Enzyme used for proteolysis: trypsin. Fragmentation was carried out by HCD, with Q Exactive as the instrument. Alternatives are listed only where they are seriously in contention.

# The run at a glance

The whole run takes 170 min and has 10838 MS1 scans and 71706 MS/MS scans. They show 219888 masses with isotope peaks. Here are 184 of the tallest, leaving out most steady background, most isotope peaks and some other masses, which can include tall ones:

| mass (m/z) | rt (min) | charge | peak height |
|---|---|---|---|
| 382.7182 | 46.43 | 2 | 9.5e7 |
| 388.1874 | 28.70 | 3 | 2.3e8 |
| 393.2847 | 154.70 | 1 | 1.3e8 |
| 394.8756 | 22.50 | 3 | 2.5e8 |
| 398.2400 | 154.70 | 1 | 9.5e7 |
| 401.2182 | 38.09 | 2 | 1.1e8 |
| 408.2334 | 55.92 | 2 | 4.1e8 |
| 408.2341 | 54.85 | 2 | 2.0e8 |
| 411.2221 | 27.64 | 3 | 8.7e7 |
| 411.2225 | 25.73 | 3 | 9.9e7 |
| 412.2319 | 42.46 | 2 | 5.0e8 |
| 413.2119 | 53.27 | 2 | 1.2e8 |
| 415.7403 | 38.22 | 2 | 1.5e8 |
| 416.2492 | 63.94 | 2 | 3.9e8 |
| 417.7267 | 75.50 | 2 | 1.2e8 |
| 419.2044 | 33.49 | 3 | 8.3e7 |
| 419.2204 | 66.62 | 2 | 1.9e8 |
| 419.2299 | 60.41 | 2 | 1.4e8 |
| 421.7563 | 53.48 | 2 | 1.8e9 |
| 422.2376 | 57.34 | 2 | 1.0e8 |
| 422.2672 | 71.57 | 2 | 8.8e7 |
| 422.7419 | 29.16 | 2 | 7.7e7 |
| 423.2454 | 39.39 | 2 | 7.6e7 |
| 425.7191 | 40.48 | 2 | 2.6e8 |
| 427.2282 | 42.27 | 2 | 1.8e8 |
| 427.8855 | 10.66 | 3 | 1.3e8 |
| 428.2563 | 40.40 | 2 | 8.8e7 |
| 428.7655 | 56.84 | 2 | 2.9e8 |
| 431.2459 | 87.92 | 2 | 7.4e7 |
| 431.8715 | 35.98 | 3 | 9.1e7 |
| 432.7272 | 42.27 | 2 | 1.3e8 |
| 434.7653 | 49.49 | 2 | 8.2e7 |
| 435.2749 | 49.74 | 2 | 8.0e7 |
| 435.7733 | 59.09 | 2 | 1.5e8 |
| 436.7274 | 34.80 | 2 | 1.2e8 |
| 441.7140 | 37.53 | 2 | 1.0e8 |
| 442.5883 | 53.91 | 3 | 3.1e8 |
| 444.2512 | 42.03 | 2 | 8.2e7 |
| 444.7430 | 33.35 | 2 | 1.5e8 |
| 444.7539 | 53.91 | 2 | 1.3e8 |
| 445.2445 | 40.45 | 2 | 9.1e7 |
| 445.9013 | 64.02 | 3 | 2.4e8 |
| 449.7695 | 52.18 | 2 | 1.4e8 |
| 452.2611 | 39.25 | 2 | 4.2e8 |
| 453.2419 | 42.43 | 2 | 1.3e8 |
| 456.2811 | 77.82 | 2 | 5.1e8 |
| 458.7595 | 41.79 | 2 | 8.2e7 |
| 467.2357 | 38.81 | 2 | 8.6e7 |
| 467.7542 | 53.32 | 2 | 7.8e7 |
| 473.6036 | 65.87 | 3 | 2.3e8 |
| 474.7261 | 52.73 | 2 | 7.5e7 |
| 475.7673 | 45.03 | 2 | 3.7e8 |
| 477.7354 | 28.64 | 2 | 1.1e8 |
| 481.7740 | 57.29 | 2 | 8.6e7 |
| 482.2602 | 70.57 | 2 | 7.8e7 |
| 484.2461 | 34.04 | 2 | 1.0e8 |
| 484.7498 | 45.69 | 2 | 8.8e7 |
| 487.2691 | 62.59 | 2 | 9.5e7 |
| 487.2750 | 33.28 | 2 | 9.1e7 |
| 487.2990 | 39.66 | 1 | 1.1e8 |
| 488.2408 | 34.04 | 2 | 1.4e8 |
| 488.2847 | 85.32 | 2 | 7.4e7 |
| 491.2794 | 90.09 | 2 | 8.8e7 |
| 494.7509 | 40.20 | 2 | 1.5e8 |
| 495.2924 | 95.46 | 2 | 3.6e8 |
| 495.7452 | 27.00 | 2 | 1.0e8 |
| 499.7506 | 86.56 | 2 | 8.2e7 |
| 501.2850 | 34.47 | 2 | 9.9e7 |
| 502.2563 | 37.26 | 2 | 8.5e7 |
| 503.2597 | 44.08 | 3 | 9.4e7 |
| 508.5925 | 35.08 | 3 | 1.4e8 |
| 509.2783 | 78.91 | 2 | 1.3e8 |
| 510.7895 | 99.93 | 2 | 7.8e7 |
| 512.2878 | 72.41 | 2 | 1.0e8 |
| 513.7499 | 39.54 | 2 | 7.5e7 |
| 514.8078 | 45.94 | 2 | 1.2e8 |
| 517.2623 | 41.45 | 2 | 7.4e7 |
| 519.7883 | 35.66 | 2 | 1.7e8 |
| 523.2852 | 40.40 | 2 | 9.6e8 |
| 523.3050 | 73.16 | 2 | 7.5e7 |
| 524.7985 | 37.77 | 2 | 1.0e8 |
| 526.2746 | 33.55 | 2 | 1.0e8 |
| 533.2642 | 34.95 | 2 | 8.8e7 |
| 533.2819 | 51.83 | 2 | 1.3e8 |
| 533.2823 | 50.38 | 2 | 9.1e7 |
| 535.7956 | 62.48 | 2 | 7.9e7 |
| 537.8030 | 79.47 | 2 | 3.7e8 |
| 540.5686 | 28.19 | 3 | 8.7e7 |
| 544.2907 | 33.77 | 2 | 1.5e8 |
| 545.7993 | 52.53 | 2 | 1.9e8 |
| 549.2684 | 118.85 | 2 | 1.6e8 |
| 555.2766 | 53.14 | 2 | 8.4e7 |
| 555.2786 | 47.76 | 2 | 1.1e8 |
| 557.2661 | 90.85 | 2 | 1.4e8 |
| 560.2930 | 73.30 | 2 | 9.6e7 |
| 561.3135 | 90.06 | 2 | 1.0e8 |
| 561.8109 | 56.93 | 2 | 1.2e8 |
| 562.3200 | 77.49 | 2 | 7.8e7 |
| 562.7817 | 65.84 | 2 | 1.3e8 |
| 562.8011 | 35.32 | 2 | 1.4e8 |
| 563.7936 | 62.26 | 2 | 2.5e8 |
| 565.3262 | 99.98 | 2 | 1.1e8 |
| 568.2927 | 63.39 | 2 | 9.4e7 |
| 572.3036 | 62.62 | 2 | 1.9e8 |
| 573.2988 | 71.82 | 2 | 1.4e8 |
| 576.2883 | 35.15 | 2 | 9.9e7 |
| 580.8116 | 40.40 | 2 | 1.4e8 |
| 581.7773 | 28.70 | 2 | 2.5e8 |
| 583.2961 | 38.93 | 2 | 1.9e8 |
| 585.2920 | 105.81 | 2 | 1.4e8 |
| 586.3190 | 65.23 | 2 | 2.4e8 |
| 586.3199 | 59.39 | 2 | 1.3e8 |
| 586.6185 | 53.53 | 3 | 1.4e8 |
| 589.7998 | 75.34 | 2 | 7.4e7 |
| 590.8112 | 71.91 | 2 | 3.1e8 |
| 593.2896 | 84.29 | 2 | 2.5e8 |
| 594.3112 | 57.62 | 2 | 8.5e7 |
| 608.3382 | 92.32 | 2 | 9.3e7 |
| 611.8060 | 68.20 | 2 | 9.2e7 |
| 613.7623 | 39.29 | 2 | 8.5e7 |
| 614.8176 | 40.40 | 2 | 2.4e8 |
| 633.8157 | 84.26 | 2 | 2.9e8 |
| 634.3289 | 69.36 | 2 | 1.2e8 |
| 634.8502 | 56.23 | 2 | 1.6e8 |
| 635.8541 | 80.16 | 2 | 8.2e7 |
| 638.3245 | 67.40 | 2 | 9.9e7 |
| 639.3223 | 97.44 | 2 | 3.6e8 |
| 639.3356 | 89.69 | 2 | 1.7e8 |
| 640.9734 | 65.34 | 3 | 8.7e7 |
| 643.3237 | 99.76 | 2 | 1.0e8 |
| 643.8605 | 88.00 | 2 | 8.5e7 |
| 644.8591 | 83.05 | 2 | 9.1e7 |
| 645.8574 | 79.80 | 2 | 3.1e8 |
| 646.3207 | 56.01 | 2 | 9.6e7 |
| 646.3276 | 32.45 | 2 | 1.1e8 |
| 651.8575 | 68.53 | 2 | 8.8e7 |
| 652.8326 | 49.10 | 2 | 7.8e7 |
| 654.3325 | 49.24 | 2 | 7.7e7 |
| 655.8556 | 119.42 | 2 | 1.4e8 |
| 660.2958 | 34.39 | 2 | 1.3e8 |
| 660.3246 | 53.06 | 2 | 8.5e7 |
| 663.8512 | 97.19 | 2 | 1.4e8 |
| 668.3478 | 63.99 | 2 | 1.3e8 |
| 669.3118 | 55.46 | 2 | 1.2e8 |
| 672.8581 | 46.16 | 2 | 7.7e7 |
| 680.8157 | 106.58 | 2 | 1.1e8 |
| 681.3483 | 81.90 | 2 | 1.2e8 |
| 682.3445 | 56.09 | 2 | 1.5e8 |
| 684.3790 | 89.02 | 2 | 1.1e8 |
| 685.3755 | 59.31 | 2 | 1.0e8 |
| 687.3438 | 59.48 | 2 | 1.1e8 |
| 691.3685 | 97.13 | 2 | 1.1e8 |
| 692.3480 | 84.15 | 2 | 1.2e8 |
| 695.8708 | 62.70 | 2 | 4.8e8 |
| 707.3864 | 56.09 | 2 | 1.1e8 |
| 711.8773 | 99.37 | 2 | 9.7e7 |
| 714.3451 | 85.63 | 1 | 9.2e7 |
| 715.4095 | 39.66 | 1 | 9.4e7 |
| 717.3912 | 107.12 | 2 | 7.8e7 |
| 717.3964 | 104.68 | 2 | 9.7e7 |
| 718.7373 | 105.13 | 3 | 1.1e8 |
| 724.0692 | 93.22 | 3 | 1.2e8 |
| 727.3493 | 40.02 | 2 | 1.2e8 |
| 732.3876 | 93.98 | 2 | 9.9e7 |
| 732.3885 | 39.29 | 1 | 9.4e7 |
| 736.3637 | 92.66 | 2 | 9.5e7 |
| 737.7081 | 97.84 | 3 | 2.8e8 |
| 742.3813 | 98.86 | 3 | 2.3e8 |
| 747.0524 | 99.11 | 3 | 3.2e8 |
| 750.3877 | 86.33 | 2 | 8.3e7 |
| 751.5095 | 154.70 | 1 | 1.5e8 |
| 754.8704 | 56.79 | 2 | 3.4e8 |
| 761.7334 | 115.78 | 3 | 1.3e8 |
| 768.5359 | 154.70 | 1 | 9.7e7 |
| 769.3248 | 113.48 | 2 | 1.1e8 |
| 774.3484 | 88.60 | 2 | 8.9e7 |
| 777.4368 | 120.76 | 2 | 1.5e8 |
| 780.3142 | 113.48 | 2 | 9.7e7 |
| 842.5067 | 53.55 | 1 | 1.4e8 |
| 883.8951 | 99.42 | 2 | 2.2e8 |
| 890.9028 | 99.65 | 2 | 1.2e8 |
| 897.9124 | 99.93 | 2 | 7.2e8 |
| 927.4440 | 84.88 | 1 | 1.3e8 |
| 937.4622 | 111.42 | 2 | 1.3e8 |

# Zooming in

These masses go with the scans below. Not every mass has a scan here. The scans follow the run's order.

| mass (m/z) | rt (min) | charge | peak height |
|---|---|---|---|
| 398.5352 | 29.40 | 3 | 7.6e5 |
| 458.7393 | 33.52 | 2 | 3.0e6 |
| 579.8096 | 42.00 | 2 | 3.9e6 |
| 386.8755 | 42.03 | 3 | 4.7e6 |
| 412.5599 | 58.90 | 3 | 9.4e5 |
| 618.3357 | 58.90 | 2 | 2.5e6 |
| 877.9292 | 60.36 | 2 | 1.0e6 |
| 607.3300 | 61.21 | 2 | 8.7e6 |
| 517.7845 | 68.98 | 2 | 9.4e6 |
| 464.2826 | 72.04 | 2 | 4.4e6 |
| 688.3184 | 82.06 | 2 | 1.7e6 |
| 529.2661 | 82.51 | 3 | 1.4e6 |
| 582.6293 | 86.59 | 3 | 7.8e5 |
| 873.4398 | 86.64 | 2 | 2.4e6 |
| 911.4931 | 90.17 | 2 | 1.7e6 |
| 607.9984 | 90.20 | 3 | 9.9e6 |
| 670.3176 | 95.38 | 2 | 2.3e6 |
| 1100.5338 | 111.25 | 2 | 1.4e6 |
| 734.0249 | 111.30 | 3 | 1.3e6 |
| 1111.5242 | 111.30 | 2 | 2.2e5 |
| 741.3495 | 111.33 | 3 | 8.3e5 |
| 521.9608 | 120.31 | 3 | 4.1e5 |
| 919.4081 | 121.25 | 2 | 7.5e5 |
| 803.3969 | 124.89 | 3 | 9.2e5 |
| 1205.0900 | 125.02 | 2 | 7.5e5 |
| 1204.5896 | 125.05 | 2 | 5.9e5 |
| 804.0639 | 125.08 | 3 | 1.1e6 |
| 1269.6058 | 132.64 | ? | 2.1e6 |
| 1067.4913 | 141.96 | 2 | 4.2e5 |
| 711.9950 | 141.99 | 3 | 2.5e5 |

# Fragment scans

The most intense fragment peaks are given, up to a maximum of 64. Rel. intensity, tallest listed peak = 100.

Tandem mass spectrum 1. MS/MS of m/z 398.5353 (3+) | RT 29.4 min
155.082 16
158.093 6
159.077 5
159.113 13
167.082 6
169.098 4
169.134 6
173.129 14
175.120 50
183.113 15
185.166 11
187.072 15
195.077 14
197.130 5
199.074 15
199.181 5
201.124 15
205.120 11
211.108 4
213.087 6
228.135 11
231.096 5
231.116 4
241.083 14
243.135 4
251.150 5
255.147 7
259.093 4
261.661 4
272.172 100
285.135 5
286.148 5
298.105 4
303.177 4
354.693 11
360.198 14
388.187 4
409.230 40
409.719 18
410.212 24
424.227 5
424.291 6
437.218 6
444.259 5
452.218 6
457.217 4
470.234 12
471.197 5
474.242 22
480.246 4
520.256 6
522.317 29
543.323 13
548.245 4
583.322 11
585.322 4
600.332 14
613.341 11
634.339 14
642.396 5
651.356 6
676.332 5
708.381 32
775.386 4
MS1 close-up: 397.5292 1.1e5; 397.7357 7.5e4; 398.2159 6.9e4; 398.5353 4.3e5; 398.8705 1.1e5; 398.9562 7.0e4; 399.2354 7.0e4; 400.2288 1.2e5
Call: EEVQGELHPR
Chance of being right: 99%
Lower-ranked matches: none
What each peak is: y1 175.120; y2 272.172; y3 409.230; y3++ 205.120; y4 522.317; y4++ 261.661; y5 651.356; y6 708.381; y6++ 354.693; b2 259.093; y1-NH3 158.093; y2-NH3 255.147; y5-NH3 634.339; y7-H2O++ 409.719; y7-NH3++ 410.212; b2-H2O 241.083; a2 231.096; GE-CO internal 159.077; GE internal 187.072; VQ internal 228.135; EL internal 243.135; LH internal 251.150; GELH internal 437.218

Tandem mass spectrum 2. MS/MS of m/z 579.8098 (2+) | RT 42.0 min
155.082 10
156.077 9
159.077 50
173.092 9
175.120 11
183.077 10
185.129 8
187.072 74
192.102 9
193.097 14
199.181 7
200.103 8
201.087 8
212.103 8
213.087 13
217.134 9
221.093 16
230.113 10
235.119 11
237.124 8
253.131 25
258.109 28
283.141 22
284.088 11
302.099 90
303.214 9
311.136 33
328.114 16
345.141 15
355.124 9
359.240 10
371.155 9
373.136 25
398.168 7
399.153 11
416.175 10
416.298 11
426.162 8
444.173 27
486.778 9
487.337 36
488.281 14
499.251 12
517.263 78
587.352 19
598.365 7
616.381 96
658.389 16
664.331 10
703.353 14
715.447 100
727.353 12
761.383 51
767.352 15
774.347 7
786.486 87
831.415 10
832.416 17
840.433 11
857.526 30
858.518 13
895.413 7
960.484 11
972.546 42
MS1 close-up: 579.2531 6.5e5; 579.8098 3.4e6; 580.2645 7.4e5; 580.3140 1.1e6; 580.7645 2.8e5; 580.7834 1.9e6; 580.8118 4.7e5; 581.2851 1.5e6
Call: GEDAAVEALRK
Chance of being right: 99%
Lower-ranked matches: none
What each peak is: y2 303.214; y3 416.298; y4 487.337; y5 616.381; y6 715.447; y7 786.486; y8 857.526; y9 972.546; y9++ 486.778; b2 187.072; b3 302.099; b4 373.136; b5 444.173; y5-H2O 598.365; b3-H2O 284.088; b4-H2O 355.124; b5-H2O 426.162; a2 159.077; a4 345.141; a5 416.175; EA-CO internal 173.092; EA-H2O internal 183.077; AL internal 185.129; EA internal 201.087; DAA internal 258.109

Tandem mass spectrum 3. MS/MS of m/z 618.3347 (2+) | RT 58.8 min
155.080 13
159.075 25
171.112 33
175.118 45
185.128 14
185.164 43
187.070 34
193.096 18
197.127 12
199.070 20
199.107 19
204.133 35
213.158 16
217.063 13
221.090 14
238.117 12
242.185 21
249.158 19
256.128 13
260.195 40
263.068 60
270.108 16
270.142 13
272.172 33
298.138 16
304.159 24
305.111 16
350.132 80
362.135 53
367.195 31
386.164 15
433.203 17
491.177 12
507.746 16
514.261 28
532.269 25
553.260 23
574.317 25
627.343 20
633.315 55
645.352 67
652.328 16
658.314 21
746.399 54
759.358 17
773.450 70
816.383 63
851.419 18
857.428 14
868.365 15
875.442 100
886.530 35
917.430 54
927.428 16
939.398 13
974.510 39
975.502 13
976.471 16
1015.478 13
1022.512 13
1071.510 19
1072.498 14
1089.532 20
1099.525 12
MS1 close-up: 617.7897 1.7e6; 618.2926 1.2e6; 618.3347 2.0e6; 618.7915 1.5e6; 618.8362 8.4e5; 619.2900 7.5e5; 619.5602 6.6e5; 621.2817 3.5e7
Call: DAYLKAANELK
Chance of being right: 99%
Lower-ranked matches: none
What each peak is: y2 260.195; y5 574.317; y6 645.352; y7 773.450; y8 886.530; b2 187.070; b3 350.132; b7++ 367.195; b9 976.471; y2-H2O 242.185; y6-H2O 627.343; a2 159.075; AANE internal 386.164

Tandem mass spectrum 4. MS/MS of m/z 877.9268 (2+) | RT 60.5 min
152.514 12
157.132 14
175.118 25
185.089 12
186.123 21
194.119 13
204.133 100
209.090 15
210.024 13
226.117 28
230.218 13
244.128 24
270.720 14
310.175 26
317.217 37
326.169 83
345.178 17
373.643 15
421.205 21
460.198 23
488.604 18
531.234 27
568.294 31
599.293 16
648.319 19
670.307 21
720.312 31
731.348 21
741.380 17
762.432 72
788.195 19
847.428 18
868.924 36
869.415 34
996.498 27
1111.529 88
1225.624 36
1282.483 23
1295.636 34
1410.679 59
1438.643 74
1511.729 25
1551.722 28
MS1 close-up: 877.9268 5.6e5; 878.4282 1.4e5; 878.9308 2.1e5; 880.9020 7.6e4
Call: DKTDALDAAGNTTAAIGK and a sodium ion in place of a proton (+21.982 Da), position not fixed by the fragments
Chance of being right: 40%
Lower-ranked matches: none
What each peak is: y2 204.133; y3 317.217; y12 1111.529; y14 1295.636; y15 1410.679; y16 1511.729; b2 244.128; b3 345.178; b4 460.198; b5 531.234; b15 1438.643; b16 1551.722; y2-H2O 186.123; b2-H2O 226.117; precursor-H2O++ 868.924; precursor-NH3++ 869.415

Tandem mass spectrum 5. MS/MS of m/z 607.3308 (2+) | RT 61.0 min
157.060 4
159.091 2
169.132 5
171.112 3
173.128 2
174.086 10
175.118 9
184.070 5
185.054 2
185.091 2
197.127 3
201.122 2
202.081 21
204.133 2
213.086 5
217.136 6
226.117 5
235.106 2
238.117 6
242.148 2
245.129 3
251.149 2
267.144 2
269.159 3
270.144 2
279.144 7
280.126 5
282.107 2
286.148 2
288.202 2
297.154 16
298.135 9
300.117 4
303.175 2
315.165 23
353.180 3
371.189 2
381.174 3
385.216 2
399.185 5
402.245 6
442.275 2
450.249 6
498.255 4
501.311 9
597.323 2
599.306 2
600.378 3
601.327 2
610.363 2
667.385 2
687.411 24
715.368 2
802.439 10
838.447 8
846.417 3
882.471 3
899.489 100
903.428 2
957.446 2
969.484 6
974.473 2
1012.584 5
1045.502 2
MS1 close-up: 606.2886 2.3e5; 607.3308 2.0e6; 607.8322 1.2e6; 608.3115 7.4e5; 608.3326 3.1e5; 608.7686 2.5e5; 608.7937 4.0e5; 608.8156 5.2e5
Call: NSLPDSVVVQR
Chance of being right: 99%
Lower-ranked matches: none
What each peak is: y1 175.118; y2 303.175; y3 402.245; y4 501.311; y5 600.378; y6 687.411; y7 802.439; y8 899.489; y8++ 450.249; b2 202.081; b3 315.165; y2-NH3 286.148; y3-NH3 385.216; y8-NH3 882.471; b2-H2O 184.070; b2-NH3 185.054; b3-H2O 297.154; b3-NH3 298.135; a2 174.086; SL-CO internal 173.128; PD-CO internal 185.091; SL internal 201.122; PD internal 213.086; PDS-H2O internal 282.107; PDS internal 300.117; PDSV internal 399.185; PDSVV internal 498.255; PDSVVV internal 597.323

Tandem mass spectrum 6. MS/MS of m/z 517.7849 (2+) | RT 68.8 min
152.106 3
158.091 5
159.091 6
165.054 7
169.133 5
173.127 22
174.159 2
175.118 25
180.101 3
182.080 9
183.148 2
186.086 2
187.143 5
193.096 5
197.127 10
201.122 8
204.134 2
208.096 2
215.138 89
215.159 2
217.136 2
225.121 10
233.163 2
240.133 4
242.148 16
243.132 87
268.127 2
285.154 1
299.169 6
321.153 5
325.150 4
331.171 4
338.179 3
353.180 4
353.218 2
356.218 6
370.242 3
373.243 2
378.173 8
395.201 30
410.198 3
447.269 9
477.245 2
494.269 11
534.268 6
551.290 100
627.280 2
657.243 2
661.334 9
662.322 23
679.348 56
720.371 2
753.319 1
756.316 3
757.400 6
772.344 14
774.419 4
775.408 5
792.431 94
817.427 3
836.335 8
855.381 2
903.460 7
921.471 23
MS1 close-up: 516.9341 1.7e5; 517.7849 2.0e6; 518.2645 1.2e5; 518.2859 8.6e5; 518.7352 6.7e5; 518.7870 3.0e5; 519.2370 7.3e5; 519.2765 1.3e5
Call: LELQGVGYR
Chance of being right: 60%
Lower-ranked matches: LEIQGVGYR 35%
What each peak is (best match): y1 175.118; y2 338.179; y3 395.201; y4 494.269; y5 551.290; y6 679.348; y7 792.431; y8 921.471; b2 243.132; b3 356.218; y1-NH3 158.091; y2-NH3 321.153; y3-NH3 378.173; y4-NH3 477.245; y5-NH3 534.268; y6-NH3 662.322; y7-NH3 775.408; y8-H2O 903.460; b2-H2O 225.121; a2 215.138; QG internal 186.086; LQ internal 242.148; QGV internal 285.154; LQG internal 299.169

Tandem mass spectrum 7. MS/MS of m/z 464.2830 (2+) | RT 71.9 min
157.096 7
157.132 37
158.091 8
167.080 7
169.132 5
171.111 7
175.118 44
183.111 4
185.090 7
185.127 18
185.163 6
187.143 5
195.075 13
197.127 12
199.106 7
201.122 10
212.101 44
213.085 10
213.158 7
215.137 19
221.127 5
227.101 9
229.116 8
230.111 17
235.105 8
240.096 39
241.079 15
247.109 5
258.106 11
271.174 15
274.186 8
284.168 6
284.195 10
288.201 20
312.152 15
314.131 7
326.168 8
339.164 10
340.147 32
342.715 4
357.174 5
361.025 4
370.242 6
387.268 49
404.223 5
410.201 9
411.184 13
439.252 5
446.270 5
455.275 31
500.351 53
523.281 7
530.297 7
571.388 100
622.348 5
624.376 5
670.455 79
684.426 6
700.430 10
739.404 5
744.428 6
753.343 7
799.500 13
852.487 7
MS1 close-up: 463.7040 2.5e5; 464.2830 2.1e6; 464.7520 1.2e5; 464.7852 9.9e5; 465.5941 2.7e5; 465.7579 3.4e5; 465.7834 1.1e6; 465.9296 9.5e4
Call: QEVALVLR
Chance of being right: 99%
Lower-ranked matches: none
What each peak is: y1 175.118; y2 288.201; y3 387.268; y4 500.351; y5 571.388; y6 670.455; y7 799.500; b2 258.106; b3 357.174; y1-NH3 158.091; y2-NH3 271.174; y3-NH3 370.242; b2-H2O 240.096; b2-NH3 241.079; b3-H2O 339.164; b3-NH3 340.147; b4-H2O 410.201; b4-NH3 411.184; b5-H2O 523.281; b6-H2O 622.348; a2 230.111; precursor-H2O++ 455.275; AL-CO internal 157.132; VA internal 171.111; AL internal 185.127; LV-CO internal 185.163; EV-CO internal 201.122; LV internal 213.158; EV internal 229.116; VAL internal 284.195

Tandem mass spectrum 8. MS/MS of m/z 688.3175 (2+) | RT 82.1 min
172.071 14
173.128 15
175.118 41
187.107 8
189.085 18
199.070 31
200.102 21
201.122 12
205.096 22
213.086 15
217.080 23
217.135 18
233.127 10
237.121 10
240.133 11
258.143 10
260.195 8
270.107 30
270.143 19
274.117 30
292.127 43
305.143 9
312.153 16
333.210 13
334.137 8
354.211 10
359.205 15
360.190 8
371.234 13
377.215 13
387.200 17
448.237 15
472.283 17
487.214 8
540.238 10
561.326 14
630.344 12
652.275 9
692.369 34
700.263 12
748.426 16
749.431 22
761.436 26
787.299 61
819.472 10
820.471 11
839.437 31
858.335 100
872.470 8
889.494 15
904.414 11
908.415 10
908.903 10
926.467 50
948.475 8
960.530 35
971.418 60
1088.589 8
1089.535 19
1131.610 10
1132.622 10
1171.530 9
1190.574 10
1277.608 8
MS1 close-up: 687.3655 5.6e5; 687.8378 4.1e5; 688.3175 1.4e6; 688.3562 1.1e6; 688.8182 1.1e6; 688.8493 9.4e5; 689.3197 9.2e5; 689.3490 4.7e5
Call: FGSILASC[Carbamidomethyl]SYDR
Chance of being right: 99%
Lower-ranked matches: none
What each peak is: y1 175.118; y4 540.238; y5 700.263; y6 787.299; y7 858.335; y8 971.418; y10 1171.530; b2 205.096; b3 292.127; b3-H2O 274.117; b4-H2O 387.200; GSI-H2O internal 240.133; GSI internal 258.143

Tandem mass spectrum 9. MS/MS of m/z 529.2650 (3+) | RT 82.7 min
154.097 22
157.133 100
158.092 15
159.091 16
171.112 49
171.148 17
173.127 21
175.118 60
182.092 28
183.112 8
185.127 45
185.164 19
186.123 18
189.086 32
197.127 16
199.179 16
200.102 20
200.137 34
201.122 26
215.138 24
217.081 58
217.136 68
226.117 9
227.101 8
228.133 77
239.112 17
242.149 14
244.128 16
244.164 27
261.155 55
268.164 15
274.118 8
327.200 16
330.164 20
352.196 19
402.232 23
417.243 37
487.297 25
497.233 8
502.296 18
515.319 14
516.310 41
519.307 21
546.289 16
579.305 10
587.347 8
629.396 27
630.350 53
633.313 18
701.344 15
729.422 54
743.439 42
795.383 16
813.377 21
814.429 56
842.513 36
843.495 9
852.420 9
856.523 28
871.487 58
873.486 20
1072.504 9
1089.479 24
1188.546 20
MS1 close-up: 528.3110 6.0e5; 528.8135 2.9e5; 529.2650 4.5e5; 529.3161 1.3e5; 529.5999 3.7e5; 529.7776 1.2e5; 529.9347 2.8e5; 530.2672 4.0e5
Call: AVVQVFEGTSGIDNK + a sodium ion in place of a proton (+21.982 Da) (site open)
Chance of being right: 40%
Lower-ranked matches: none
What each peak is: y2 261.155; y5 546.289; y6 633.313; y10 1089.479; y11 1188.546; b2 171.112; b8 852.420; y2-NH3 244.128

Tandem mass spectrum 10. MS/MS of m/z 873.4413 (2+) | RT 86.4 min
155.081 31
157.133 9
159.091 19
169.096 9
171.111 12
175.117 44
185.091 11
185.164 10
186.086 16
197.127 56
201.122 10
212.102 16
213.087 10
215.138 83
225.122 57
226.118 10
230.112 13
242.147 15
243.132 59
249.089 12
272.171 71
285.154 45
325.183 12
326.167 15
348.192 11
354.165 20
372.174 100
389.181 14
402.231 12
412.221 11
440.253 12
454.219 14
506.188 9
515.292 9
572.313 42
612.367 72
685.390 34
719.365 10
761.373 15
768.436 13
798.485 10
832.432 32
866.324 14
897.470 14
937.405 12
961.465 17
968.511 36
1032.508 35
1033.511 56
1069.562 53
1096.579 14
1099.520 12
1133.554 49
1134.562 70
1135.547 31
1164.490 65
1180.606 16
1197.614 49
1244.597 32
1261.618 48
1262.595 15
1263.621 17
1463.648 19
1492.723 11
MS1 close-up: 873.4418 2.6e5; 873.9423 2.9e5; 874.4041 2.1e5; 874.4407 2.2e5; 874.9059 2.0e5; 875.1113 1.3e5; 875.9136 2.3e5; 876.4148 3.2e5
Call: ELEIQTAELM[Oxidation]GGSVPR
Chance of being right: 98%
Lower-ranked matches: none
What each peak is: y1 175.117; y2 272.171; y5 515.292; y6 572.313; y8 832.432; y9 961.465; y10 1032.508; y11 1133.554; y12 1261.618; b2 243.132; b3 372.174; y4-H2O 440.253; y8-CH4SO 768.436; y9-CH4SO 897.470; y10-CH4SO 968.511; y11-CH4SO 1069.562; y12-CH4SO 1197.614; y12-NH3 1244.597; b2-H2O 225.122; b3-H2O 354.165; a2 215.138; VP internal 197.127; QT-H2O internal 212.102; QT internal 230.112; IQ internal 242.147

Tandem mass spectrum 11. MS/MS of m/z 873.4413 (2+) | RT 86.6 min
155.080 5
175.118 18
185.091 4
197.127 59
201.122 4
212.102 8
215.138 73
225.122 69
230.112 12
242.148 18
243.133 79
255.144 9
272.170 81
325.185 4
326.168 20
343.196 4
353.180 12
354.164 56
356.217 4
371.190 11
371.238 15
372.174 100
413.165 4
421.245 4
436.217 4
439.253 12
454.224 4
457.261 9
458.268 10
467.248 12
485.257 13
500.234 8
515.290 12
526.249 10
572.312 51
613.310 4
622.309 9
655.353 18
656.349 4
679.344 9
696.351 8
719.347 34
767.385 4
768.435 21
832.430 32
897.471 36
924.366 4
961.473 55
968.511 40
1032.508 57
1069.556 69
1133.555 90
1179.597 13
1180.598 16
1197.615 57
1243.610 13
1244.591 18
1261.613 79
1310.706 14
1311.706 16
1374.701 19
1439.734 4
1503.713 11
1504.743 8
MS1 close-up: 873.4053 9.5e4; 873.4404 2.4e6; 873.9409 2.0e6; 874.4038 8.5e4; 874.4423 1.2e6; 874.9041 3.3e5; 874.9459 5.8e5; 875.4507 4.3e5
The same precursor as scan 10 and at about the same time. Recurring here: that scan's y2, y5, y6, y8, y9, y10, y11 and y12.
Call: ELEIQTAELM[Oxidation]GGSVPR
Chance of being right: 99%
Lower-ranked matches: none
What each peak is: y1 175.118; y2 272.170; y3 371.238; y4 458.268; y5 515.290; y6 572.312; y7 719.347; y8 832.430; y9 961.473; y10 1032.508; y11 1133.555; y12 1261.613; y13 1374.701; b2 243.133; b3 372.174; b4 485.257; b5 613.310; y2-NH3 255.144; y8-CH4SO 768.435; y9-CH4SO 897.471; y10-CH4SO 968.511; y11-CH4SO 1069.556; y12-CH4SO 1197.615; y12-H2O 1243.610; y12-NH3 1244.591; y12-H2O++ 622.309; y13-CH4SO 1310.706; y13-NH3++ 679.344; y14-CH4SO 1439.734; b2-H2O 225.122; b3-H2O 354.164; b4-H2O 467.248; b6-H2O 696.351; b7-H2O 767.385; a2 215.138; a4 457.261; VP internal 197.127; QT-H2O internal 212.102; QT internal 230.112; IQ internal 242.148; IQT-H2O internal 325.185; IQT internal 343.196; EIQ-H2O internal 353.180; LEI internal 356.217; EIQ internal 371.190; y13-CH4SO isotope 1311.706

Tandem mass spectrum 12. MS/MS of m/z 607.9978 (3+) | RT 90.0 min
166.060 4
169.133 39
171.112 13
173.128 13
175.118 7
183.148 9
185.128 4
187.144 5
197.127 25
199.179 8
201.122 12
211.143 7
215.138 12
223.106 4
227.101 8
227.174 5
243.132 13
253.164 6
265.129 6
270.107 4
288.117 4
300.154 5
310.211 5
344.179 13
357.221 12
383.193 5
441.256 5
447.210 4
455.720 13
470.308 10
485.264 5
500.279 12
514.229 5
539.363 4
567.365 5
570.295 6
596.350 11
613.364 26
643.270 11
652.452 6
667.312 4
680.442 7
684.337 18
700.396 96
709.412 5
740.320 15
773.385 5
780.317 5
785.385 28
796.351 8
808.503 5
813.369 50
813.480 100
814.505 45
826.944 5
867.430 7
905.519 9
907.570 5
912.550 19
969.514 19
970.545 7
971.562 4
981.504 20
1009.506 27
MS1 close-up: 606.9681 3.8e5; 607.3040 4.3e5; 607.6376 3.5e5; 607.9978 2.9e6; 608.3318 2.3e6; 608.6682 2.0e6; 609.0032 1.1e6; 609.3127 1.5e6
Call: GINRENEPVLSLRPID
Chance of being right: 99%
Lower-ranked matches: none
What each peak is: y3 344.179; y4 500.279; y5 613.364; y6 700.396; y7 813.480; y8 912.550; b2 171.112; b4 441.256; b5 570.295; b6 684.337; b8++ 455.720; b9 1009.506; b6-NH3 667.312; b7-NH3 796.351; b8-NH3++ 447.210; a9 981.504; PV-CO internal 169.133; LS-CO internal 173.128; PI-CO internal 183.148; PV internal 197.127; LS internal 201.122; PI internal 211.143; EP internal 227.101; PVL internal 310.211; SLR internal 357.221; LSLR internal 470.308

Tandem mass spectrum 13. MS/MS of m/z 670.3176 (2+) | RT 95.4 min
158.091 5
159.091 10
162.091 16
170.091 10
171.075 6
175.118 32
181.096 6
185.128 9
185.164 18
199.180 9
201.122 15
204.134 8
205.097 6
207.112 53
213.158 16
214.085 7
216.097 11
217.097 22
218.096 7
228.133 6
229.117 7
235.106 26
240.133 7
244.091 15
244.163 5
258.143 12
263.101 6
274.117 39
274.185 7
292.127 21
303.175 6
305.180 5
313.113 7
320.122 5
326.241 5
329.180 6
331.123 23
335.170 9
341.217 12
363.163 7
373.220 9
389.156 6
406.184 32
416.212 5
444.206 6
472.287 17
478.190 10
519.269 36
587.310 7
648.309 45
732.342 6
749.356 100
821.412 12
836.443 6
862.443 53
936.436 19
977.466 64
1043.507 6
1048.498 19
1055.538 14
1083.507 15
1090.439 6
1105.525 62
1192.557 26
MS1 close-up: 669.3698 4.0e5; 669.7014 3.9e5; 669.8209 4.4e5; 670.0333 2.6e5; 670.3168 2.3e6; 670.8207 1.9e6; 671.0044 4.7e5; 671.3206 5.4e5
Call: FSGADLTEICQR
Chance of being right: 99%
Lower-ranked matches: none
What each peak is: y1 175.118; y2 303.175; y3 406.184; y4 519.269; y5 648.309; y6 749.356; y7 862.443; y8 977.466; y9 1048.498; y10 1105.525; y11 1192.557; b2 235.106; b3 292.127; b4 363.163; b5 478.190; y1-NH3 158.091; y3-NH3 389.156; b2-H2O 217.097; b3-H2O 274.117; a2 207.112; a4 335.170; DL-CO internal 201.122; SGA internal 216.097; DL internal 229.117; GAD internal 244.091; SGAD internal 331.123

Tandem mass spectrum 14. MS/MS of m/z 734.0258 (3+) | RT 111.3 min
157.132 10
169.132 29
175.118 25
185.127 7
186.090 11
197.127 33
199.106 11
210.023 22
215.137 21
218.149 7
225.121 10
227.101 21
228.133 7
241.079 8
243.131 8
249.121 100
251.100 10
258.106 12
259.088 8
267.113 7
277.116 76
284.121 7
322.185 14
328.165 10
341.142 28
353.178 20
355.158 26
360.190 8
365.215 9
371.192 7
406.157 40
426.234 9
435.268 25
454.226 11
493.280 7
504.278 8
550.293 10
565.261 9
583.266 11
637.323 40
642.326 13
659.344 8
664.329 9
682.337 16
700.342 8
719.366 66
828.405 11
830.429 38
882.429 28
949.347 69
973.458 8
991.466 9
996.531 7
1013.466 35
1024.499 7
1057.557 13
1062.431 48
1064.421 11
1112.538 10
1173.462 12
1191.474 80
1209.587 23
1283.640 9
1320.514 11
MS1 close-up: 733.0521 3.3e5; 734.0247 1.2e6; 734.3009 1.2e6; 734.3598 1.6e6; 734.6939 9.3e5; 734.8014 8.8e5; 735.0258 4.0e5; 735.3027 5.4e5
Call: ELQETVQYPVMYPEQFAK
Chance of being right: 99%
Lower-ranked matches: none
What each peak is: y2 218.149; y3 365.215; y6 719.366; y6++ 360.190; y7 882.429; y8 1013.466; y9 1112.538; y10 1209.587; b2 243.131; b3 371.192; b6 700.342; b7 828.405; b8 991.466; b2-H2O 225.121; b3-H2O 353.178; b5-H2O 583.266; b6-H2O 682.337; b8-H2O 973.458; a2 215.137; PVM internal 328.165; PEQ internal 355.158

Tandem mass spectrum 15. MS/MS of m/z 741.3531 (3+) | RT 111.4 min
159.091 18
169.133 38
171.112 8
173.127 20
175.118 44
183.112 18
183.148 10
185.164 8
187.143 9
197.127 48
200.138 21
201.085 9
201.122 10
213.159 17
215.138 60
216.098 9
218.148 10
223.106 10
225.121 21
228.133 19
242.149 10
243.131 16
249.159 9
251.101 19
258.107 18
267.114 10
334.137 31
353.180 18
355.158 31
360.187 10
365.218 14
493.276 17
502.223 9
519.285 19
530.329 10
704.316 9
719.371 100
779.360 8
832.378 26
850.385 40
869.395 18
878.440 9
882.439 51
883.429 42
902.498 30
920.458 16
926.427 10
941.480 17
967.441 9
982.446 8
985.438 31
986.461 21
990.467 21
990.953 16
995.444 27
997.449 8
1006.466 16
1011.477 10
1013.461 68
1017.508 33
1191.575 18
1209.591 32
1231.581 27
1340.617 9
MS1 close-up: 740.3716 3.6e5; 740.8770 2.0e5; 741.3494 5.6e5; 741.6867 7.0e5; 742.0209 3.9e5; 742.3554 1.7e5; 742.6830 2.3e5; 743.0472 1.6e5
Compared with scan 14, this peptide measures about 21.98 Da heavier. The peaks in common include that scan's b2, y2, y3, y6, y6++ and y7. Shifted by that mass: scan 14's b7 to 850.385, b8 to 1013.461.
Call: ELQETVQYPVMYPEQFAK, carrying a sodium ion in place of a proton (+21.982 Da) at an undetermined site
Chance of being right: 90%
Lower-ranked matches: none
What each peak is: y2 218.148; y3 365.218; y3++ 183.112; y4 493.276; y6 719.371; y6++ 360.187; y7 882.439; y15++ 926.427; y16++ 990.467; b2 243.131; b7 850.385; b8 1013.461; b10 1209.591; b11 1340.617; y2-H2O 200.138; y2-NH3 201.122; b2-H2O 225.121; b3-H2O 353.180; b6-H2O 704.316; b7-H2O 832.378; b8-H2O 995.444; b10-H2O 1191.575; a2 215.138; PV-CO internal 169.133; PV internal 197.127; VQ internal 228.133; LQ internal 242.149; EQ internal 258.107; PEQ internal 355.158

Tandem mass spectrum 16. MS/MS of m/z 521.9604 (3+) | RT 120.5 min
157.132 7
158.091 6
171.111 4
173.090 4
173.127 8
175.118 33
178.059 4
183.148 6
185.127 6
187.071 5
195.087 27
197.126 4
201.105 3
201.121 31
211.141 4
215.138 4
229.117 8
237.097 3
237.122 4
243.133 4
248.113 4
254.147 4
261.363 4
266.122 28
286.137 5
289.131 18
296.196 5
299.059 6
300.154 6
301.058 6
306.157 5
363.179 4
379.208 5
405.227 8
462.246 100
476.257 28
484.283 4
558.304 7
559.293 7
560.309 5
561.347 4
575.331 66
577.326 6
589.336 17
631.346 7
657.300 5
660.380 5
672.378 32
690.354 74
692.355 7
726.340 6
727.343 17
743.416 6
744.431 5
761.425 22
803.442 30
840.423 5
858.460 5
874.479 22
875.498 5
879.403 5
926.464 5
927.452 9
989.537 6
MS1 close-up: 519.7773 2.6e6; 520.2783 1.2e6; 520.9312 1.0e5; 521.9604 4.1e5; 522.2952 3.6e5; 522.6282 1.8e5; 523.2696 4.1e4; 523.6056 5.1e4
Call: GHAPLLTALDIGVMR
Chance of being right: 99%
Lower-ranked matches: none
What each peak is: y1 175.118; y2 306.157; y3 405.227; y4 462.246; y5 575.331; y6 690.354; y7 803.442; y8 874.479; b2 195.087; b3 266.122; b4 363.179; b5 476.257; b6 589.336; b8 761.425; b10 989.537; y1-NH3 158.091; y2-NH3 289.131; y5-NH3 558.304; b3-H2O 248.113; b4-H2O++ 173.090; b7-H2O 672.378; b8-H2O 743.416; a6 561.347; AL-CO internal 157.132; IG internal 171.111; PL-CO internal 183.148; AL internal 185.127; LT-H2O internal 197.126; LD-CO internal 201.121; PL internal 211.141; LT internal 215.138; LD internal 229.117; DIG internal 286.137; ALD internal 300.154

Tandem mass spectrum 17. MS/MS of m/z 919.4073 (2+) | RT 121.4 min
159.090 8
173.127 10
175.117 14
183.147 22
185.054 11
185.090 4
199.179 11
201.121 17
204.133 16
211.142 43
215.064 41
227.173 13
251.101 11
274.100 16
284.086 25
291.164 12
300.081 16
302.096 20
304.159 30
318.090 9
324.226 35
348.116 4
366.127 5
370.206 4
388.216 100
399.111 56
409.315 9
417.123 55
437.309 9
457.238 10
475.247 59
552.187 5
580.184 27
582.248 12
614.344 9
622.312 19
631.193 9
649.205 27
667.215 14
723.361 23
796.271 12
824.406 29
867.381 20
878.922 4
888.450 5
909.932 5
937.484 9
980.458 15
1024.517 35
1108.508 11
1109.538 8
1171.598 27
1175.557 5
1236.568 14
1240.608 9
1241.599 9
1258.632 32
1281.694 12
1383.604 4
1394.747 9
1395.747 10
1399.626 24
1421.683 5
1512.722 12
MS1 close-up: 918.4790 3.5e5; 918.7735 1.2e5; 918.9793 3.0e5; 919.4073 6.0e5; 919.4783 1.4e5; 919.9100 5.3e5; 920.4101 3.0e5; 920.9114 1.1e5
Call: [Acetyl]-GDSDYSFSLTTFSPSGK
Chance of being right: 99%
Lower-ranked matches: none
What each peak is: y2 204.133; y3 291.164; y4 388.216; y5 475.247; y6 622.312; y7 723.361; y8 824.406; y9 937.484; y10 1024.517; y11 1171.598; y12 1258.632; y13 1421.683; b2 215.064; b3 302.096; b4 417.123; b5 580.184; b6 667.215; y4-H2O 370.206; y5-H2O 457.238; y12-H2O 1240.608; y12-NH3 1241.599; b3-H2O 284.086; b4-H2O 399.111; b6-H2O 649.205; b7-H2O 796.271; a3 274.100; a5 552.187; SL-CO internal 173.127; SP internal 185.090; SL internal 201.121; YS internal 251.101; DSD-H2O internal 300.081; DSD internal 318.090; SDY-H2O internal 348.116; SDY internal 366.127

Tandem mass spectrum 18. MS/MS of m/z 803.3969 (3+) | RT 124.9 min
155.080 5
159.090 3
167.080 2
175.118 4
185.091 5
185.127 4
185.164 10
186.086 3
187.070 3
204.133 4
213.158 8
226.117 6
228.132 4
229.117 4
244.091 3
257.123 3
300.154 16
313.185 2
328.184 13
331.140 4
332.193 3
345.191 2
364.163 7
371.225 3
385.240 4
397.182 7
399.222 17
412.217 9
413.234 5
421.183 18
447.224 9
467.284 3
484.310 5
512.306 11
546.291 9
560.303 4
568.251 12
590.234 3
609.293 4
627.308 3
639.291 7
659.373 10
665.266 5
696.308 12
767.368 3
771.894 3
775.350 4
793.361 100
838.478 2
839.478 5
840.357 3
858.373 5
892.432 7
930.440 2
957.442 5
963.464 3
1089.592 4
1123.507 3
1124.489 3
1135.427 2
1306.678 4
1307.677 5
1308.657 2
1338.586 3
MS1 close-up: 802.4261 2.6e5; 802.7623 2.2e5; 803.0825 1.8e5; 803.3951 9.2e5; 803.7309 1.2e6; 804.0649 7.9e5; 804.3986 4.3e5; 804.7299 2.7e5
Call: VLDALFPSVQGGTC[Carbamidomethyl]AVPGAFGC[Carbamidomethyl]GK
Chance of being right: 99%
Lower-ranked matches: none
What each peak is: y2 204.133; y3 364.163; y4 421.183; y5 568.251; y6 639.291; y7 696.308; y8 793.361; y8++ 397.182; y9 892.432; y10 963.464; y11 1123.507; y14 1338.586; b2 213.158; b3 328.184; b4 399.222; b5 512.306; b6 659.373; a2 185.164; a4 371.225; a5 484.310; PG internal 155.080; PS-H2O internal 167.080; PS internal 185.091; AL internal 185.127; QG internal 186.086; DA internal 187.070; PGA internal 226.117; VQ internal 228.132; LD internal 229.117; LDA internal 300.154; C[Carbamidomethyl]AV internal 331.140; ALF internal 332.193; PSVQ internal 412.217; LDAL internal 413.234; DALF internal 447.224; PGAFGC[Carbamidomethyl] internal 590.234

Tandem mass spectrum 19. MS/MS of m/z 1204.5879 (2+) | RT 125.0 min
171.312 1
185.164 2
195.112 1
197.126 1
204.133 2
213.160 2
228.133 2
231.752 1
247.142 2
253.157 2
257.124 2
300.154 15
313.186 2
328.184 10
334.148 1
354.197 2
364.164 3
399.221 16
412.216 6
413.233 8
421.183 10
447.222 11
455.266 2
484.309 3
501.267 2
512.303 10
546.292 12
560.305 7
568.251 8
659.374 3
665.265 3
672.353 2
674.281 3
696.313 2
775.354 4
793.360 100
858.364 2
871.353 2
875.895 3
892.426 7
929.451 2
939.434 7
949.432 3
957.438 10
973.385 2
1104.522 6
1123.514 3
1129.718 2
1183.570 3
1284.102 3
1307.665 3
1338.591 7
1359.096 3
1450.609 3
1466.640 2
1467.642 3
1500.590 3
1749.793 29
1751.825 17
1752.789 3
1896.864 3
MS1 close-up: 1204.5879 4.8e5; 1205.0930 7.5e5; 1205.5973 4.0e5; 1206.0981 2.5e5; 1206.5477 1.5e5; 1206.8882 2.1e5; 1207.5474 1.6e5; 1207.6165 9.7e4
Same neutral mass as scan 18, in a different charge state and at about the same time. Recurring here: scan 18's y2, y3, y4, y5, y7, y8, y9 and y14.
Call: VLDALFPSVQGGTC[Carbamidomethyl]AVPGAFGC[Carbamidomethyl]GK
Chance of being right: 99%
Lower-ranked matches: none
What each peak is: y2 204.133; y3 364.164; y4 421.183; y5 568.251; y7 696.313; y8 793.360; y9 892.426; y14 1338.591; y15 1466.640; y18 1749.793; y19 1896.864; b2 213.160; b3 328.184; b4 399.221; b5 512.303; b6 659.374; a2 185.164; a5 484.309; VP internal 197.126; VQ internal 228.133; LDA internal 300.154; PSVQ internal 412.216; DALF internal 447.222; y15 isotope 1467.642

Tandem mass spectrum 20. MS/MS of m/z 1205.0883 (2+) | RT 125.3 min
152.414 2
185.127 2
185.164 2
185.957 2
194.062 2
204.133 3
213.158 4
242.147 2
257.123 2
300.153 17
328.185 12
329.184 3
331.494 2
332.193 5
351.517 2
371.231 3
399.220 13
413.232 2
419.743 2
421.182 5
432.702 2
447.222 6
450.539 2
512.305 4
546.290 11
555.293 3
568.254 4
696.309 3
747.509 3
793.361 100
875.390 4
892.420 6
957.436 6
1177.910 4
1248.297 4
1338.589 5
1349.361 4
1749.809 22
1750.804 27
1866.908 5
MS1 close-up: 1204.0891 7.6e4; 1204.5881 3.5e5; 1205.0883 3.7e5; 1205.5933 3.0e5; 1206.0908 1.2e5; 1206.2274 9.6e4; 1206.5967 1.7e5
Call: VLDALFPSVQGGTC[Carbamidomethyl]AVPGAFGC[Carbamidomethyl]GK as its M+1 isotope
Chance of being right: 99%
Lower-ranked matches: none
What each peak is: y2 204.133; y4 421.182; y5 568.254; y7 696.309; y8 793.361; y9 892.420; y14 1338.589; y18 1749.809; y18++ 875.390; b2 213.158; b3 328.185; b4 399.220; b5 512.305; a2 185.164; AL internal 185.127; LDA internal 300.153; ALF internal 332.193; DALF internal 447.222; y18 isotope 1750.804

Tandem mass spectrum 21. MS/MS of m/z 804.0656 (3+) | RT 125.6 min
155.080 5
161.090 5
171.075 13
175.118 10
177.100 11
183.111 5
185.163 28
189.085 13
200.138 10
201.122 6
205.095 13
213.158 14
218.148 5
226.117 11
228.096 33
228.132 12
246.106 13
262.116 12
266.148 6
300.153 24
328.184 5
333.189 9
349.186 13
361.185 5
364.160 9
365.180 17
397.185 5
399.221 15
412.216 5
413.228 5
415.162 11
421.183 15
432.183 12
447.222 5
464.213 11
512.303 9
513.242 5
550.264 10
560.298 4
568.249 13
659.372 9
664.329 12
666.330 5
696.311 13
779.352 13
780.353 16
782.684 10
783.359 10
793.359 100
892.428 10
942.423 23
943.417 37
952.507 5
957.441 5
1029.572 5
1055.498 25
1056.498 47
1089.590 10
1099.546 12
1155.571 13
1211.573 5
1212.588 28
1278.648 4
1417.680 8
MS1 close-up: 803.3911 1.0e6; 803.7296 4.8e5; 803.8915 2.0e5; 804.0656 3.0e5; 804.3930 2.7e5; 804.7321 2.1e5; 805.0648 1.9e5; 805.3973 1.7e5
Call: VLDALFPSVQGGTC[Carbamidomethyl]AVPGAFGC[Carbamidomethyl]GK as its M+2 isotope
Chance of being right: 99%
Lower-ranked matches: none
What each peak is: y3 364.160; y4 421.183; y5 568.249; y7 696.311; y8 793.359; y8++ 397.185; y9 892.428; y16++ 783.359; b2 213.158; b3 328.184; b4 399.221; b5 512.303; b6 659.372; a2 185.163; PGA internal 226.117; LDA internal 300.153; PSVQ internal 412.216; DALF internal 447.222

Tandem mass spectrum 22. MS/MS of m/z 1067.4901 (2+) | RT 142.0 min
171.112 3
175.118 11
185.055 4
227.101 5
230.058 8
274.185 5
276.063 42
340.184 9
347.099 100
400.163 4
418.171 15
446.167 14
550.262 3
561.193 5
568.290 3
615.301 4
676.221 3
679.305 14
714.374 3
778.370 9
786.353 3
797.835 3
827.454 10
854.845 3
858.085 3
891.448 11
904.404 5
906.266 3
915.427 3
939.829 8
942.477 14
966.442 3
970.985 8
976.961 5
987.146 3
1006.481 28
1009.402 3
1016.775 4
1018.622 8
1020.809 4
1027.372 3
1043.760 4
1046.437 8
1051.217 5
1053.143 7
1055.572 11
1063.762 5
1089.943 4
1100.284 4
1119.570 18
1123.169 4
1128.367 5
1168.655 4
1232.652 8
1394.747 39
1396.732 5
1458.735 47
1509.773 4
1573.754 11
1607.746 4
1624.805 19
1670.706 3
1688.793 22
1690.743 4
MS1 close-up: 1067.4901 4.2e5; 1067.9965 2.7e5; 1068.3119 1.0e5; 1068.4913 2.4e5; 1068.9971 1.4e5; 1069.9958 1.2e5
Call: C[Carbamidomethyl]DAVDDPELIDLVEM[Oxidation]EVR
Chance of being right: 99%
Lower-ranked matches: none
What each peak is: y1 175.118; y2 274.185; y4 550.262; y5 679.305; y6 778.370; y7 891.448; y8 1006.481; y9 1119.570; y10 1232.652; y12 1458.735; y13 1573.754; y14 1688.793; b2 276.063; b3 347.099; b4 446.167; b5 561.193; b6 676.221; y5-CH4SO 615.301; y6-CH4SO 714.374; y7-CH4SO 827.454; y8-CH4SO 942.477; y9-CH4SO 1055.572; y10-CH4SO 1168.655; y12-CH4SO 1394.747; y13-CH4SO 1509.773; y14-CH4SO 1624.805; a4 418.171; AV internal 171.112; PE internal 227.101; PEL internal 340.184; PELID internal 568.290

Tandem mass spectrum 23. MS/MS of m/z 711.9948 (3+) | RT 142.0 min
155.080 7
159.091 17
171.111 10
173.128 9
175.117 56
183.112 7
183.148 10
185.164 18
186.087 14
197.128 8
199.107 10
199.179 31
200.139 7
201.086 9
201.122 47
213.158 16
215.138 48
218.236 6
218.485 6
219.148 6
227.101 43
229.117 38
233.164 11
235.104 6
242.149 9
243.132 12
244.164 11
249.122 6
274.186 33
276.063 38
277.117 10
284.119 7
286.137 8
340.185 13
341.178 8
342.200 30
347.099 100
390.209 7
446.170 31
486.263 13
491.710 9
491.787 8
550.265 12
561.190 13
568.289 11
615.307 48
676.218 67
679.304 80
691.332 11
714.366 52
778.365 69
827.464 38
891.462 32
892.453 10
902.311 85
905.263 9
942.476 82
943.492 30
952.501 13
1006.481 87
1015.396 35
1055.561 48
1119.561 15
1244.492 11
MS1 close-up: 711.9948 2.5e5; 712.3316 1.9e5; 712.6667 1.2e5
The same neutral mass as scan 22, in a different charge state and at about the same time. Shared peaks include that scan's y1, y2, y4, y5, y6, y7, y8 and y9.
Call: C[Carbamidomethyl]DAVDDPELIDLVEM[Oxidation]EVR
Chance of being right: 99%
Lower-ranked matches: none
What each peak is: y1 175.117; y2 274.186; y4 550.265; y5 679.304; y6 778.365; y7 891.462; y8 1006.481; y9 1119.561; b2 276.063; b3 347.099; b4 446.170; b5 561.190; b6 676.218; b8 902.311; b9 1015.396; y4-CH4SO 486.263; y5-CH4SO 615.307; y8-CH4SO 942.476; y9-CH4SO 1055.561; AV internal 171.111; LV-CO internal 185.164; PE-CO internal 199.107; ID-CO internal 201.122; LV internal 213.158; EL-CO internal 215.138; PE internal 227.101; ID internal 229.117; EL internal 243.132; DAV internal 286.137; PEL internal 340.185; LID internal 342.200; PELID internal 568.289

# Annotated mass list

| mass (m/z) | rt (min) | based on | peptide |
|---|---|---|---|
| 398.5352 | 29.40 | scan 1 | EEVQGELHPR |
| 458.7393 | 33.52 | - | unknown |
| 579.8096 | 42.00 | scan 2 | GEDAAVEALRK |
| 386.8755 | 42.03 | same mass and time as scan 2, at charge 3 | GEDAAVEALRK |
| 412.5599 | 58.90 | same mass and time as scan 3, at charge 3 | DAYLKAANELK |
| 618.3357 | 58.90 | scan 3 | DAYLKAANELK |
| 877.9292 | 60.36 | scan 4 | DKTDALDAAGNTTAAIGK plus a sodium ion in place of a proton (+21.982 Da), site not determined (only a guess) |
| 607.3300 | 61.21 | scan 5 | NSLPDSVVVQR |
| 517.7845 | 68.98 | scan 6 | LELQGVGYR (I or L uncertain) |
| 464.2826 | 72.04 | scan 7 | QEVALVLR |
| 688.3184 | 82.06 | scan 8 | FGSILASC[Carbamidomethyl]SYDR |
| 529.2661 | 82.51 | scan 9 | AVVQVFEGTSGIDNK plus a sodium ion in place of a proton (+21.982 Da), site not determined (only a guess) |
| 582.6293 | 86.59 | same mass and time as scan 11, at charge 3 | ELEIQTAELM[Oxidation]GGSVPR |
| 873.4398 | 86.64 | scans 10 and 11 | ELEIQTAELM[Oxidation]GGSVPR |
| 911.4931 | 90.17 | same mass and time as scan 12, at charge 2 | GINRENEPVLSLRPID |
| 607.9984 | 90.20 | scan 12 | GINRENEPVLSLRPID |
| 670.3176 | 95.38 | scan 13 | FSGADLTEICQR |
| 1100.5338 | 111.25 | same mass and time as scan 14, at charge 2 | ELQETVQYPVMYPEQFAK |
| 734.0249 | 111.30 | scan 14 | ELQETVQYPVMYPEQFAK |
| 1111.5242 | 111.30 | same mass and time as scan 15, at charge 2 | ELQETVQYPVMYPEQFAK with a sodium ion in place of a proton (+21.982 Da); the site is not settled |
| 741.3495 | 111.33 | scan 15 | ELQETVQYPVMYPEQFAK and a sodium ion in place of a proton (+21.982 Da), position not fixed by the fragments |
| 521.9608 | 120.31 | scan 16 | GHAPLLTALDIGVMR |
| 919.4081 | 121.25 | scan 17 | [Acetyl]-GDSDYSFSLTTFSPSGK |
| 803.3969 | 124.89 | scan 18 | VLDALFPSVQGGTC[Carbamidomethyl]AVPGAFGC[Carbamidomethyl]GK |
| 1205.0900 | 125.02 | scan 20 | VLDALFPSVQGGTC[Carbamidomethyl]AVPGAFGC[Carbamidomethyl]GK as its M+1 isotope |
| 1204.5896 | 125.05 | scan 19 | VLDALFPSVQGGTC[Carbamidomethyl]AVPGAFGC[Carbamidomethyl]GK |
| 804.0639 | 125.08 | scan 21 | VLDALFPSVQGGTC[Carbamidomethyl]AVPGAFGC[Carbamidomethyl]GK as its M+2 isotope |
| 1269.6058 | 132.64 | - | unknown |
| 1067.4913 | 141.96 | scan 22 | C[Carbamidomethyl]DAVDDPELIDLVEM[Oxidation]EVR |
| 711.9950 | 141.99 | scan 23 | C[Carbamidomethyl]DAVDDPELIDLVEM[Oxidation]EVR |